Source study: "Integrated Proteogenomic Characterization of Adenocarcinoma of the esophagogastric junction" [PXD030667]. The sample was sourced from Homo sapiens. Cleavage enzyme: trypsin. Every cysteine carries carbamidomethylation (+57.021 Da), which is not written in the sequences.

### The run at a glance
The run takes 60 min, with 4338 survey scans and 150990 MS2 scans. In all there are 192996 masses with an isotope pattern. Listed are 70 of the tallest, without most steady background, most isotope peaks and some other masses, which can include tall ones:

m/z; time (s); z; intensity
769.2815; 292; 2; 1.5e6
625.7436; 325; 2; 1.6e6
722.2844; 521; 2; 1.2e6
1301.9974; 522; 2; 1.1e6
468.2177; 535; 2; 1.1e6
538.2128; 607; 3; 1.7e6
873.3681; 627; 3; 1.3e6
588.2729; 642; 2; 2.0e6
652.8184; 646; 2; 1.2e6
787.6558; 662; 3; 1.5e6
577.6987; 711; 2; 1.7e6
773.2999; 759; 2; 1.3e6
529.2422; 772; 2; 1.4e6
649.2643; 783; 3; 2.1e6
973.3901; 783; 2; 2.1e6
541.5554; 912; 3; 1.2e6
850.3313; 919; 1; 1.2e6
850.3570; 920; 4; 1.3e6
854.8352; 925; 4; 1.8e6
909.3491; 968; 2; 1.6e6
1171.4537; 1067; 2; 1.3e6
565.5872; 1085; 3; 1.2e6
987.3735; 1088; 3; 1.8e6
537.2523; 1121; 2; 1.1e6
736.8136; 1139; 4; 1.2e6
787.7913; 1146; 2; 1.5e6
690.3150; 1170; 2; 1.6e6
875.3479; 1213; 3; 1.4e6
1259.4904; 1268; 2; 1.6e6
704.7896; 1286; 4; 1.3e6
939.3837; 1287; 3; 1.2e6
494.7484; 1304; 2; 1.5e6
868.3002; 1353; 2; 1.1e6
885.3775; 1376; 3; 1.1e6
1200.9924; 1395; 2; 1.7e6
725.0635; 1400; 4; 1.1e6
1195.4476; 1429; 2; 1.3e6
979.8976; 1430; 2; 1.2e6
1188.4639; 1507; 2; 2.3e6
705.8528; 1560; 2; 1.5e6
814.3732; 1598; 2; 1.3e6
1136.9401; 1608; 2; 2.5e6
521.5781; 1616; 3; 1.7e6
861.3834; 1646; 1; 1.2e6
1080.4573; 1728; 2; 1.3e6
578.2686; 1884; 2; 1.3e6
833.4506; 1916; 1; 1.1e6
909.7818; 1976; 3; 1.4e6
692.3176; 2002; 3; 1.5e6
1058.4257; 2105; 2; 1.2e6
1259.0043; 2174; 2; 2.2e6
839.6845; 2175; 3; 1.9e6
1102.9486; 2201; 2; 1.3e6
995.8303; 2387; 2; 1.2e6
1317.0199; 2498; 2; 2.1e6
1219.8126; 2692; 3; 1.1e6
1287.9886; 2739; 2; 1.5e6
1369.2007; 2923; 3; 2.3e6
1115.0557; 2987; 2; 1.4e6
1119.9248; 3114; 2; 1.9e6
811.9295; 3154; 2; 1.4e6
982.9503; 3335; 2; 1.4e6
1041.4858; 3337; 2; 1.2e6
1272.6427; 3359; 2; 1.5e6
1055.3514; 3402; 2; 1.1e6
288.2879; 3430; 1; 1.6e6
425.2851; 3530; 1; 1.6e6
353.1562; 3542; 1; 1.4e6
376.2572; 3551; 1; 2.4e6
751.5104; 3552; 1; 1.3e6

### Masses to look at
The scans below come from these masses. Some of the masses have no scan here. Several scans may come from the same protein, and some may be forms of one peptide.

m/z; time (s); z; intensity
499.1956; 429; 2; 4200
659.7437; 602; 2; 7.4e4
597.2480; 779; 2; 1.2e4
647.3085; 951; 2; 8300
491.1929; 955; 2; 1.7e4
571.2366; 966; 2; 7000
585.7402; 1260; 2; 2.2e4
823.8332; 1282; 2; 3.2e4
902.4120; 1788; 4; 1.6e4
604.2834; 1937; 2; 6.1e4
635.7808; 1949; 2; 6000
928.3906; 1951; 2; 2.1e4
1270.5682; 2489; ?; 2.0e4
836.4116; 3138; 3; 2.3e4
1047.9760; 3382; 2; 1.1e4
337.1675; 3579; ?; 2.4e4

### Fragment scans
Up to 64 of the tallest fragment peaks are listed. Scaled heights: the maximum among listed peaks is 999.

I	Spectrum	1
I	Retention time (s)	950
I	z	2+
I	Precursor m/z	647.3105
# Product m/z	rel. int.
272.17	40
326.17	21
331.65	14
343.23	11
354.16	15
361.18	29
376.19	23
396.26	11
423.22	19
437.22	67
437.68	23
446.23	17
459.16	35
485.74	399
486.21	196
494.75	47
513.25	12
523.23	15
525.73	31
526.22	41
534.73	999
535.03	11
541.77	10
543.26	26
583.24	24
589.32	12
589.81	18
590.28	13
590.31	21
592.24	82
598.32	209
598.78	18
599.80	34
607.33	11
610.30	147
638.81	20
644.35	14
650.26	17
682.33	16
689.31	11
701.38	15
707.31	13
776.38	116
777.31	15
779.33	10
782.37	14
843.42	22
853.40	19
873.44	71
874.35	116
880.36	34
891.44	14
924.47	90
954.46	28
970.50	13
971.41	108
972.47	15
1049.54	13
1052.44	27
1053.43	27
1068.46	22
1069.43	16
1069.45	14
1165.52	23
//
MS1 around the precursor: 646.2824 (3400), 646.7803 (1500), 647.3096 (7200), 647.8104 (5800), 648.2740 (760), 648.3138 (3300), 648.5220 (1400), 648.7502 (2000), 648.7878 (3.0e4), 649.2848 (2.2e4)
Interpreted peaks: y2 at 272.17; y6 at 650.26; y8 at 880.36; y10 at 1052.44; y11 at 1165.52; b3 at 343.23; b7 at 701.38; y8-H3PO4 at 782.37; y10-H3PO4 at 954.46; b4-H2O at 396.26; b10-H3PO4 at 924.47; precursor-H3PO4²⁺ at 598.32; precursor-NH3²⁺ at 638.81
ID: KLTATEGPGS(ph)PR - confident
Source protein: RBBP8 N-terminal-like protein (RBBP8NL, Q8NC74)

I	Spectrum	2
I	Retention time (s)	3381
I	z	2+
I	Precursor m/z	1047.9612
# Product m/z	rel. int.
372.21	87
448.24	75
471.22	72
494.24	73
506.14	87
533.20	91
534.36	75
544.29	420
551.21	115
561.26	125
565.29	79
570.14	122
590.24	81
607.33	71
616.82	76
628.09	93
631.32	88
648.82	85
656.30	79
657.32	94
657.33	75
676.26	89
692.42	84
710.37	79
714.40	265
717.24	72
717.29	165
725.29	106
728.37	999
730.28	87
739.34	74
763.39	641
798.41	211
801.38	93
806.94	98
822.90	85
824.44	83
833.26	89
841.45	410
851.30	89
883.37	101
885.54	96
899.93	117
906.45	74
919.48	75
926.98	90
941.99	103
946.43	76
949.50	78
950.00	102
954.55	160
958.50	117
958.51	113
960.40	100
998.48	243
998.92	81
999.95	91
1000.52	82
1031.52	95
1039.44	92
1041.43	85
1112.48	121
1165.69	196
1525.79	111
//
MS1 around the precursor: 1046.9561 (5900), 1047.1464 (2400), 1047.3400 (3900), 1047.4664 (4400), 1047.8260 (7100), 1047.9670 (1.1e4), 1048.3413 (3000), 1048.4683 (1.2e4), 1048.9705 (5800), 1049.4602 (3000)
Interpreted peaks: y5 at 544.29; y6 at 631.32; y7 at 728.37; y8 at 841.45; y9 at 954.55; y14²⁺ at 763.39; b5 at 570.14; y8-NH3 at 824.44; y12-H2O²⁺ at 657.33; y14-H3PO4²⁺ at 714.40; precursor-NH3²⁺ at 1039.44; internal PLLLP at 534.36
ID: EGT(ph)SDPPS(ph)PLLLPSPGGWK - tentative or EGTS(ph)DPPS(ph)PLLLPSPGGWK - tentative
The doubt is over which residue is modified.
Source protein: RBBP8 N-terminal-like protein (RBBP8NL, Q8NC74)

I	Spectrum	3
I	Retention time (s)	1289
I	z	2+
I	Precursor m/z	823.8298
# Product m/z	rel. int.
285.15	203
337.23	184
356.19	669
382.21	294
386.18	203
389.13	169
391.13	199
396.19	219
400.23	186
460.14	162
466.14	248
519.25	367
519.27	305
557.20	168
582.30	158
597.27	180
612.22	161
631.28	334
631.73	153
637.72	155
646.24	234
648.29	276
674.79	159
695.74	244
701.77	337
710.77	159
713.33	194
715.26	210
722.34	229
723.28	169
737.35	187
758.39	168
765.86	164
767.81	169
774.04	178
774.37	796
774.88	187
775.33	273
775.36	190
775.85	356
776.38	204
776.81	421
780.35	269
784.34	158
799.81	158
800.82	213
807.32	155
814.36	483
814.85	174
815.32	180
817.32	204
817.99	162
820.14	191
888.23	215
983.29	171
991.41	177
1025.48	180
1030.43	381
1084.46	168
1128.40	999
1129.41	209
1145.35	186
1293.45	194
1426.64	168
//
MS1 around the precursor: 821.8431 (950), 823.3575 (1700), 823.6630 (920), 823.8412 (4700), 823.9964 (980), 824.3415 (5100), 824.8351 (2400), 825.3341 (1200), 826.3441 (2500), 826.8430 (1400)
Interpreted peaks: y4 at 519.27; y10²⁺ at 646.24; b3 at 356.19; b4 at 519.25; b9 at 1128.40; y9-H3PO4 at 1030.43; y10-NH3²⁺ at 637.72; b6-H2O at 713.33; precursor-NH3²⁺ at 815.32
ID: NLQYPDDS(ph)DDEKK - doubtful
Source protein: Nectin-1 (NECTIN1, Q15223), if the peptide is right

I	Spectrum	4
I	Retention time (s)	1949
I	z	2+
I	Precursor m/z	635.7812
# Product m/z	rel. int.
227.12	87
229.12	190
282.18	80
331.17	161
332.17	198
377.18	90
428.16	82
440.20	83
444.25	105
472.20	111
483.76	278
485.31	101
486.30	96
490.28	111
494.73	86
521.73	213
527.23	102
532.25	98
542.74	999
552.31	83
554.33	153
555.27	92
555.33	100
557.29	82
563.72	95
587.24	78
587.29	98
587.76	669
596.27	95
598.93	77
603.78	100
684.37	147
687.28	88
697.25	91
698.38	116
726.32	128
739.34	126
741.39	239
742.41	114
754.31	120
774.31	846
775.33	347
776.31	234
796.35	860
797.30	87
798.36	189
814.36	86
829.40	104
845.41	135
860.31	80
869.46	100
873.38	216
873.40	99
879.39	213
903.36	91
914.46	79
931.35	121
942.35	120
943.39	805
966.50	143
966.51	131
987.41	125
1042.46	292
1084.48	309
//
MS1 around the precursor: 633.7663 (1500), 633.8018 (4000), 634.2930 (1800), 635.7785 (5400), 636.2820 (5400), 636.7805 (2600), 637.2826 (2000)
Interpreted peaks: y4 at 485.31; y6 at 739.34; y7 at 796.35; y8 at 943.39; y8²⁺ at 472.20; y9 at 1042.46; y9²⁺ at 521.73; b2 at 229.12; b5 at 532.25; y5-H3PO4 at 554.33; y7-H3PO4 at 698.38; y8-H3PO4 at 845.41; y8-CH4SO at 879.39; y8-CH4SO²⁺ at 440.20; b6-CH4SO at 555.27
ID: DLVM(ox)GSS(ph)PQLK - fairly confident
Source protein: Ankyrin repeat domain-containing protein SOWAHC (SOWAHC, Q53LP3)

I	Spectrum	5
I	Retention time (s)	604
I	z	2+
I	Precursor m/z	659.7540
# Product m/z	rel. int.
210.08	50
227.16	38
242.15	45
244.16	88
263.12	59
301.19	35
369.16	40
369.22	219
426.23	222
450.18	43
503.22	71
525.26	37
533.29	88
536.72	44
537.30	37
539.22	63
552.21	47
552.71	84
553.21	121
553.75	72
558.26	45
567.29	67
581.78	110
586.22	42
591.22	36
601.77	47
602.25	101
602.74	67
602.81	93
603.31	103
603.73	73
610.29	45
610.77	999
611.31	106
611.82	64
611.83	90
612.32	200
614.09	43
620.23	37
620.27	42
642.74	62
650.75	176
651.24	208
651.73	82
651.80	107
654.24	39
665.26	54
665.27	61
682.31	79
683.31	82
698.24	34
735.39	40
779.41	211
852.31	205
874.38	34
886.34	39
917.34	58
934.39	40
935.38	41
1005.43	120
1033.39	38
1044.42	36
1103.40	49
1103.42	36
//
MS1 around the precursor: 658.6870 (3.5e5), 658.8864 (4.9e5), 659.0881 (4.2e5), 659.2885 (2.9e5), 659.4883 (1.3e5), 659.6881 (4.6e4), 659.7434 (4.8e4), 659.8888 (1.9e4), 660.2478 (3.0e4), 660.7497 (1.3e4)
Interpreted peaks: y3 at 369.22; y5 at 665.26; y7 at 917.34; y9 at 1103.42; y9²⁺ at 552.21; y10²⁺ at 602.74; b5 at 539.22; b6 at 654.24; y5-H3PO4 at 567.29; y6-H3PO4 at 682.31; y8-H3PO4 at 934.39; y9-H3PO4 at 1005.43; y9-H3PO4²⁺ at 503.22; y10-H3PO4²⁺ at 553.75; b8-H3PO4 at 852.31; precursor-H3PO4²⁺ at 610.77; precursor-H2O²⁺ at 650.75; precursor-NH3²⁺ at 651.24
ID: NTADHDES(ph)PPR - confident
Source protein: Histone acetyltransferase KAT7 (KAT7, O95251)

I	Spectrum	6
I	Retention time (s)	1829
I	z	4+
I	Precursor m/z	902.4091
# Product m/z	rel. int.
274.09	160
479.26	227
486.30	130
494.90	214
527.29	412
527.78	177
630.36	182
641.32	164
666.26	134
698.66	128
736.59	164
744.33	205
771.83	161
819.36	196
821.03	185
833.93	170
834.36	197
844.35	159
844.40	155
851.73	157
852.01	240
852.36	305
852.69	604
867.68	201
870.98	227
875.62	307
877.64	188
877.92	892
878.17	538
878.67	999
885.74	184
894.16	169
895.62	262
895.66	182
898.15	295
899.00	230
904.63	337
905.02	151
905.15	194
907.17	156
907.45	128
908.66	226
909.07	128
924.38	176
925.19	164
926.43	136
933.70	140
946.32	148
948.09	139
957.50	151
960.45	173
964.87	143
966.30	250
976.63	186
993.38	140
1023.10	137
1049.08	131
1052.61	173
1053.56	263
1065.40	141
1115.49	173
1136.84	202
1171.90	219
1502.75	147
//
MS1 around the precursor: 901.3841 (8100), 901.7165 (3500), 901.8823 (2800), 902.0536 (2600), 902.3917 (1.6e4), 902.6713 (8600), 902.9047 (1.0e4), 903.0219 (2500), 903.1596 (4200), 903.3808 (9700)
Interpreted peaks: y4 at 486.30; y6 at 630.36; y10 at 1053.56; y10²⁺ at 527.29; b19²⁺ at 926.43; b25³⁺ at 852.01; b23-H3PO4²⁺ at 1115.49; precursor-H3PO4⁴⁺ at 877.92; precursor-NH3⁴⁺ at 898.15; precursor-H3PO4⁴⁺ iso1 at 878.17
ID: GQDTPKPAGQHGSLS(ph)PAAAHTAS(ph)PEPPTQSGPLTR - doubtful or GQDT(ph)PKPAGQHGSLS(ph)PAAAHTASPEPPTQSGPLTR - doubtful or GQDT(ph)PKPAGQHGSLSPAAAHTAS(ph)PEPPTQSGPLTR - doubtful
The doubt is over which residue is modified.
Source protein: RBBP8 N-terminal-like protein (RBBP8NL, Q8NC74), if the peptide is right

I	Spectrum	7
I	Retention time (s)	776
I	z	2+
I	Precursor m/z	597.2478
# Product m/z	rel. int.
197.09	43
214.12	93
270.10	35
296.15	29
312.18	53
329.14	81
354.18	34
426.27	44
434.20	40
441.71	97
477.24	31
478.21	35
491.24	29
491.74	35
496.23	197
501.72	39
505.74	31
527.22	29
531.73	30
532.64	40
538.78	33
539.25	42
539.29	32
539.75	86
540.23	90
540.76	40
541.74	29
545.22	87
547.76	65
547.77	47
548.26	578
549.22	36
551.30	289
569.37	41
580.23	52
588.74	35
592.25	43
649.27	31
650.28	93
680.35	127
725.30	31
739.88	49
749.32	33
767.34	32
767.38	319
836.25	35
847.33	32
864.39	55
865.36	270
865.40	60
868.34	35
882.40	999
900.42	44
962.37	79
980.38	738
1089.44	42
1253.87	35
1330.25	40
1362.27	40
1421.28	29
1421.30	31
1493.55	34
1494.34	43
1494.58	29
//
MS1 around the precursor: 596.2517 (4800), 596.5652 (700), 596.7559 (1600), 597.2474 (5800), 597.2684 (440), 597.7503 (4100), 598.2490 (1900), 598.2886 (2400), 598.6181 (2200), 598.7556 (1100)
Interpreted peaks: y2 at 312.18; y4 at 592.25; y5 at 649.27; y7 at 865.36; y8 at 980.38; y9²⁺ at 540.23; b2 at 214.12; b3 at 329.14; b5 at 545.22; y5-H3PO4 at 551.30; y6-H3PO4 at 680.35; y7-H3PO4 at 767.38; y7-H2O at 847.33; y8-H3PO4 at 882.40; y8-H2O at 962.37; y8-H3PO4²⁺ at 441.71; y9-H3PO4²⁺ at 491.24; b2-NH3 at 197.09; b5-H2O at 527.22; precursor-H3PO4²⁺ at 548.26; precursor-NH3²⁺ at 588.74
ID: NVDSEGS(ph)LHR - confident
Source protein: Pleckstrin homology domain-containing family H member 1 (PLEKHH1, Q9ULM0)

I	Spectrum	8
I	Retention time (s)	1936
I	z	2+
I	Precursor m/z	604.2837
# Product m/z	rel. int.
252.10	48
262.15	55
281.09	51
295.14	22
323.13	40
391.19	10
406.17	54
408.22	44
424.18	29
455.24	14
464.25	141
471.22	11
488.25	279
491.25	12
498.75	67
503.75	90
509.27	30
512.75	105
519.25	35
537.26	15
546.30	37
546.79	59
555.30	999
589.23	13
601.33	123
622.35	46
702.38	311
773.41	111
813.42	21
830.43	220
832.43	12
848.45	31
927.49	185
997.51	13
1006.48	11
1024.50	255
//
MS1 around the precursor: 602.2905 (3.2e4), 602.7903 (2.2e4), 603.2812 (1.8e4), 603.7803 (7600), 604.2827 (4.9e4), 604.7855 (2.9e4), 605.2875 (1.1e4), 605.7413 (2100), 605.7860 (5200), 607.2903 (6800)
Interpreted peaks: y2 at 262.15; y3 at 391.19; y4 at 488.25; y5 at 601.33; y6 at 702.38; y7 at 773.41; y8 at 830.43; y9 at 927.49; y9²⁺ at 464.25; b2 at 281.09; y4-NH3 at 471.22; y9-H2O²⁺ at 455.24; y10-H3PO4²⁺ at 498.75; b5-H3PO4 at 408.22; b6-H3PO4 at 509.27; b6-H2O at 589.23; b7-H3PO4 at 622.35; b9-H3PO4 at 848.45; precursor-H3PO4²⁺ at 555.30
ID: IS(ph)PGATLPESR - confident
Source protein: RBBP8 N-terminal-like protein (RBBP8NL, Q8NC74)

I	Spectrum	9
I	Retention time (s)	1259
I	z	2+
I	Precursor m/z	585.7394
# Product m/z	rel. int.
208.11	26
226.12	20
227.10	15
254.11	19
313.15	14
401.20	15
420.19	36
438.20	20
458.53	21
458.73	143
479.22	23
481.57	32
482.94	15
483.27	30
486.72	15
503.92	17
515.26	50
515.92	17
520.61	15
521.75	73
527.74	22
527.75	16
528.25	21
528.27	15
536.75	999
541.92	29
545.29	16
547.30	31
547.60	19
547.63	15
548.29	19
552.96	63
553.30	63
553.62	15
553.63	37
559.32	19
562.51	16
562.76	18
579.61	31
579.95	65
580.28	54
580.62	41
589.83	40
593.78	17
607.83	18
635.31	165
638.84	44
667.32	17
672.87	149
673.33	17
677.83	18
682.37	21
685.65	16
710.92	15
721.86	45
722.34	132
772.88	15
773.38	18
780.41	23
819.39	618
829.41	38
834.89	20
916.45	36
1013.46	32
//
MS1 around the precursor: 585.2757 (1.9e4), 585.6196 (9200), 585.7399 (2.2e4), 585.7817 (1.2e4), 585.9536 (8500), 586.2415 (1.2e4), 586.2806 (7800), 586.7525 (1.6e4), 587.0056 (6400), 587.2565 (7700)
Interpreted peaks: y5 at 635.31; y6 at 722.34; y7 at 819.39; y8 at 916.45; y8²⁺ at 458.73; y7-H2O²⁺ at 401.20; b3-H3PO4 at 254.11; b5-H3PO4 at 438.20; precursor-H3PO4²⁺ at 536.75
ID: SS(ph)PPSPAYER - leaning or S(ph)SPPSPAYER - doubtful
The doubt is over which residue is modified.
Source protein: RBBP8 N-terminal-like protein (RBBP8NL, Q8NC74)

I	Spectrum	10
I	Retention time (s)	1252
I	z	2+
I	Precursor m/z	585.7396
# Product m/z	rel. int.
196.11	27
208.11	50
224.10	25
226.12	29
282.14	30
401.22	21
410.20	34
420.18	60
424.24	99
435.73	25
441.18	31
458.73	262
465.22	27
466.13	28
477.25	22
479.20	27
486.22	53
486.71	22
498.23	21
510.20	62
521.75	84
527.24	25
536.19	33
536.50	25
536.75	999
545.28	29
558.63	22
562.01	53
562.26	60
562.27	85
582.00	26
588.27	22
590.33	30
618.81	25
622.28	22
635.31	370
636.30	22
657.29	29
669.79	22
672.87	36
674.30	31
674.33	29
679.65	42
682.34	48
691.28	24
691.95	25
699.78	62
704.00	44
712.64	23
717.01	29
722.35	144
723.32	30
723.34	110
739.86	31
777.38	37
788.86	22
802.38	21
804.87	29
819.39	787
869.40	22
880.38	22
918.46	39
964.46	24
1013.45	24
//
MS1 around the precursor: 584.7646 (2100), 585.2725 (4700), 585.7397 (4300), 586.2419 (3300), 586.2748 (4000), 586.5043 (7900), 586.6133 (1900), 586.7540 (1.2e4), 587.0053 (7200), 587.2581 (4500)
Interpreted peaks: y5 at 635.31; y6 at 722.35; y7 at 819.39; y7²⁺ at 410.20; y8²⁺ at 458.73; precursor-H3PO4²⁺ at 536.75
ID: SS(ph)PPSPAYER - leaning or S(ph)SPPSPAYER - doubtful
The doubt is over which residue is modified.
Source protein: RBBP8 N-terminal-like protein (RBBP8NL, Q8NC74)

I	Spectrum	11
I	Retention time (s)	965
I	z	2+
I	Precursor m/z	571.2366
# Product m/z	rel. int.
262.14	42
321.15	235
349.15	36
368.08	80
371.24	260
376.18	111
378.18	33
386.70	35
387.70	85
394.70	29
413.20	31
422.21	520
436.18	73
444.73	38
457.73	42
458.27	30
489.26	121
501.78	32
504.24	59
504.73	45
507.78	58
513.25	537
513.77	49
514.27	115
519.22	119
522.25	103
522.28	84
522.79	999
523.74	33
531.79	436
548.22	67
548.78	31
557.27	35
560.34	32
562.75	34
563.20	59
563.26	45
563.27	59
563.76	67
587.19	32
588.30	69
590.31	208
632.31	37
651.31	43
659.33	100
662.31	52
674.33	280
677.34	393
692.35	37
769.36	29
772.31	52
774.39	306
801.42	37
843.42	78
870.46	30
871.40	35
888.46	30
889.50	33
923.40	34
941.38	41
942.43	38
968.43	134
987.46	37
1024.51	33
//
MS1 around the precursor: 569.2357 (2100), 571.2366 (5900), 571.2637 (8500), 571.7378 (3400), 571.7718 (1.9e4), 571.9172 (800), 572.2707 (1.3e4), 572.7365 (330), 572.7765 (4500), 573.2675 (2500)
Interpreted peaks: y2 at 262.14; y3 at 376.18; y4 at 489.26; y5 at 590.31; y6 at 677.34; y7 at 774.39; y7²⁺ at 387.70; y8 at 941.38; b3 at 368.08; y6-H2O at 659.33; y8-H3PO4 at 843.42; y8-H2O at 923.40; y8-H3PO4²⁺ at 422.21; y9-H3PO4²⁺ at 457.73; precursor-H3PO4²⁺ at 522.25
ID: EAS(ph)PSTLNDK - confident
Source protein: Ataxin-1 (ATXN1, P54253)

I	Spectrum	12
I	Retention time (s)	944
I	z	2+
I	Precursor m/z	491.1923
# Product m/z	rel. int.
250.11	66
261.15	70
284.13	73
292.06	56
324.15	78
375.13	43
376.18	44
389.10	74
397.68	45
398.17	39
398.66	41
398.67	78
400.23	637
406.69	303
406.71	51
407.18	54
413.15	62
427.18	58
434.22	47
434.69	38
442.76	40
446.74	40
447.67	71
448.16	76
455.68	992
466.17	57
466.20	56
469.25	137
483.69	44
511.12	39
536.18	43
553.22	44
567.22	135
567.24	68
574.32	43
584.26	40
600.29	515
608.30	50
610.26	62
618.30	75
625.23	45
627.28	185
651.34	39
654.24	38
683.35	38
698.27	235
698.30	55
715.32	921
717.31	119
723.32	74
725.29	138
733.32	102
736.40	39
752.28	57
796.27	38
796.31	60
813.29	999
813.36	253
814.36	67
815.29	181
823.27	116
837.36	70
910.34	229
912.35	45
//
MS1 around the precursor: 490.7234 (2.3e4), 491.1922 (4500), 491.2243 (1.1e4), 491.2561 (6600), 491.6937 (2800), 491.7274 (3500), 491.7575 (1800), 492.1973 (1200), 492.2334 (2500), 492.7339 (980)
Interpreted peaks: y3 at 400.23; y4 at 567.24; y5 at 698.27; y6 at 813.29; y7 at 910.34; y7²⁺ at 455.68; b3 at 284.13; y4-H3PO4 at 469.25; y5-H3PO4 at 600.29; y6-H3PO4 at 715.32; y6-NH3 at 796.27; y7-H3PO4²⁺ at 406.69; internal PDMS(ph) at 511.12
ID: APDMS(ph)PQR - confident
Source protein: RBBP8 N-terminal-like protein (RBBP8NL, Q8NC74)

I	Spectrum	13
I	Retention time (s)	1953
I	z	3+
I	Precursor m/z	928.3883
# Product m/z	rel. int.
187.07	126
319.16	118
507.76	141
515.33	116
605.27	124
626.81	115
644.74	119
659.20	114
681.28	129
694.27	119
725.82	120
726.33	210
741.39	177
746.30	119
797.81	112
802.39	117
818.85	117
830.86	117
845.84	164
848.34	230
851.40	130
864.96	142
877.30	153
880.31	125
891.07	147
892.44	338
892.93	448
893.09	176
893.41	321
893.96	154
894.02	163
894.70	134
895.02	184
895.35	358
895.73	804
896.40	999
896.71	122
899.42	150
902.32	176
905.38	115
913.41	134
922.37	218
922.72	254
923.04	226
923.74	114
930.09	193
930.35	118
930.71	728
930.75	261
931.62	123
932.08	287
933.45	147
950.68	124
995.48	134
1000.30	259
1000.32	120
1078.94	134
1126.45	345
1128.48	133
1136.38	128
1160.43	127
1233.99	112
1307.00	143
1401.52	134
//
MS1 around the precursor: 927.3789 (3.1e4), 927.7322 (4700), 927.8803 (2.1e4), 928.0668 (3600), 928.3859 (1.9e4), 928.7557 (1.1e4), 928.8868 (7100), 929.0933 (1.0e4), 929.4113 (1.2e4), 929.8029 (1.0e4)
Interpreted peaks: y8 at 1000.30; b7 at 741.39; b16²⁺ at 892.44; y8-H3PO4 at 902.32; b15-NH3²⁺ at 802.39; precursor-H3PO4³⁺ at 895.73; precursor-NH3³⁺ at 922.72; b16²⁺ iso1 at 892.93
ID: AGIPQHHPPMAQNLQYPDDS(ph)DDEK - tentative
Source protein: Nectin-1 (NECTIN1, Q15223), if the peptide is right

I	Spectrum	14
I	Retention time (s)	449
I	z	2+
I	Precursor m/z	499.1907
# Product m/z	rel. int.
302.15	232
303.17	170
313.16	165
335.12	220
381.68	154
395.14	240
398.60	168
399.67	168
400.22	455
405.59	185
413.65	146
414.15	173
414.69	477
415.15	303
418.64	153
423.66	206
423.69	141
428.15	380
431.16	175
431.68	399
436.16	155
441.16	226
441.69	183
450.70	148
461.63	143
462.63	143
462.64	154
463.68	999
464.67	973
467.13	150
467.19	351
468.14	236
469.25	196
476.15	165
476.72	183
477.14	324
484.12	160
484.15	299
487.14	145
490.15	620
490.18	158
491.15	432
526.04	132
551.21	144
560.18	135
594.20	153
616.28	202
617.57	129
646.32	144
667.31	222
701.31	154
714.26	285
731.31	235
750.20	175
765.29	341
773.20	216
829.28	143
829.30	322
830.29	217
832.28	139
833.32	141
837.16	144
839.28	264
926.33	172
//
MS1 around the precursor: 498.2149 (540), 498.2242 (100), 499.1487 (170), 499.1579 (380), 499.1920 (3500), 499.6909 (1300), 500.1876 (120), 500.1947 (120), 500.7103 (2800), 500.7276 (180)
Against scan 12, the neutral mass is about 16.00 Da heavier. The peaks in common include that scan's y3. Shifted by that mass, divided by the ion's charge: that scan's y5 to 714.26, y6 to 829.30, y7 to 926.33, y7²⁺ to 463.68.
Interpreted peaks: y2 at 303.17; y3 at 400.22; y5 at 714.26; y6 at 829.30; y6²⁺ at 415.15; y7 at 926.33; y7²⁺ at 463.68; b4 at 431.16; y4-H3PO4 at 469.25; y5-H3PO4 at 616.28; y6-H3PO4 at 731.31; y6-CH4SO at 765.29; y7-H3PO4²⁺ at 414.69; y7-CH4SO²⁺ at 431.68; precursor-CH4SO²⁺ at 467.19; precursor-H2O²⁺ at 490.18
ID: APDM(ox)S(ph)PQR - confident
Source protein: RBBP8 N-terminal-like protein (RBBP8NL, Q8NC74)

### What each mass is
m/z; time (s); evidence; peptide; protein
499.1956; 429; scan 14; APDM(ox)S(ph)PQR; RBBP8NL
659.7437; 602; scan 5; NTADHDES(ph)PPR; KAT7
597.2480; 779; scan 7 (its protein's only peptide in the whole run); NVDSEGS(ph)LHR; PLEKHH1 (rests on one peptide)
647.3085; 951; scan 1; KLTATEGPGS(ph)PR; RBBP8NL
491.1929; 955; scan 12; APDMS(ph)PQR; RBBP8NL
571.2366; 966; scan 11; EAS(ph)PSTLNDK; ATXN1
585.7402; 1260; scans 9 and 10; SS(ph)PPSPAYER (site uncertain); RBBP8NL
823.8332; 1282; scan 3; NLQYPDDS(ph)DDEKK (only a guess); NECTIN1, if the peptide is right
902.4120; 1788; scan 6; GQDTPKPAGQHGSLS(ph)PAAAHTAS(ph)PEPPTQSGPLTR (only a guess); RBBP8NL, if the peptide is right
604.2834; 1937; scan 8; IS(ph)PGATLPESR; RBBP8NL
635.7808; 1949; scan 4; DLVM(ox)GSS(ph)PQLK; SOWAHC
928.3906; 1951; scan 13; AGIPQHHPPMAQNLQYPDDS(ph)DDEK (uncertain); NECTIN1, if the peptide is right
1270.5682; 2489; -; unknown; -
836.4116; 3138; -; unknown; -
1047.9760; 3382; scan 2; EGT(ph)SDPPS(ph)PLLLPSPGGWK (site uncertain); RBBP8NL
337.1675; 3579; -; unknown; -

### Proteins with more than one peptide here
- Scans 1, 2, 8, 9, 10, 12 and 14: 5 peptides of RBBP8 N-terminal-like protein (RBBP8NL, Q8NC74). These scans cover residues 138-156, 195-213, 250-259 and 636-647 of its 664 residues. Scan 6 may belong here too.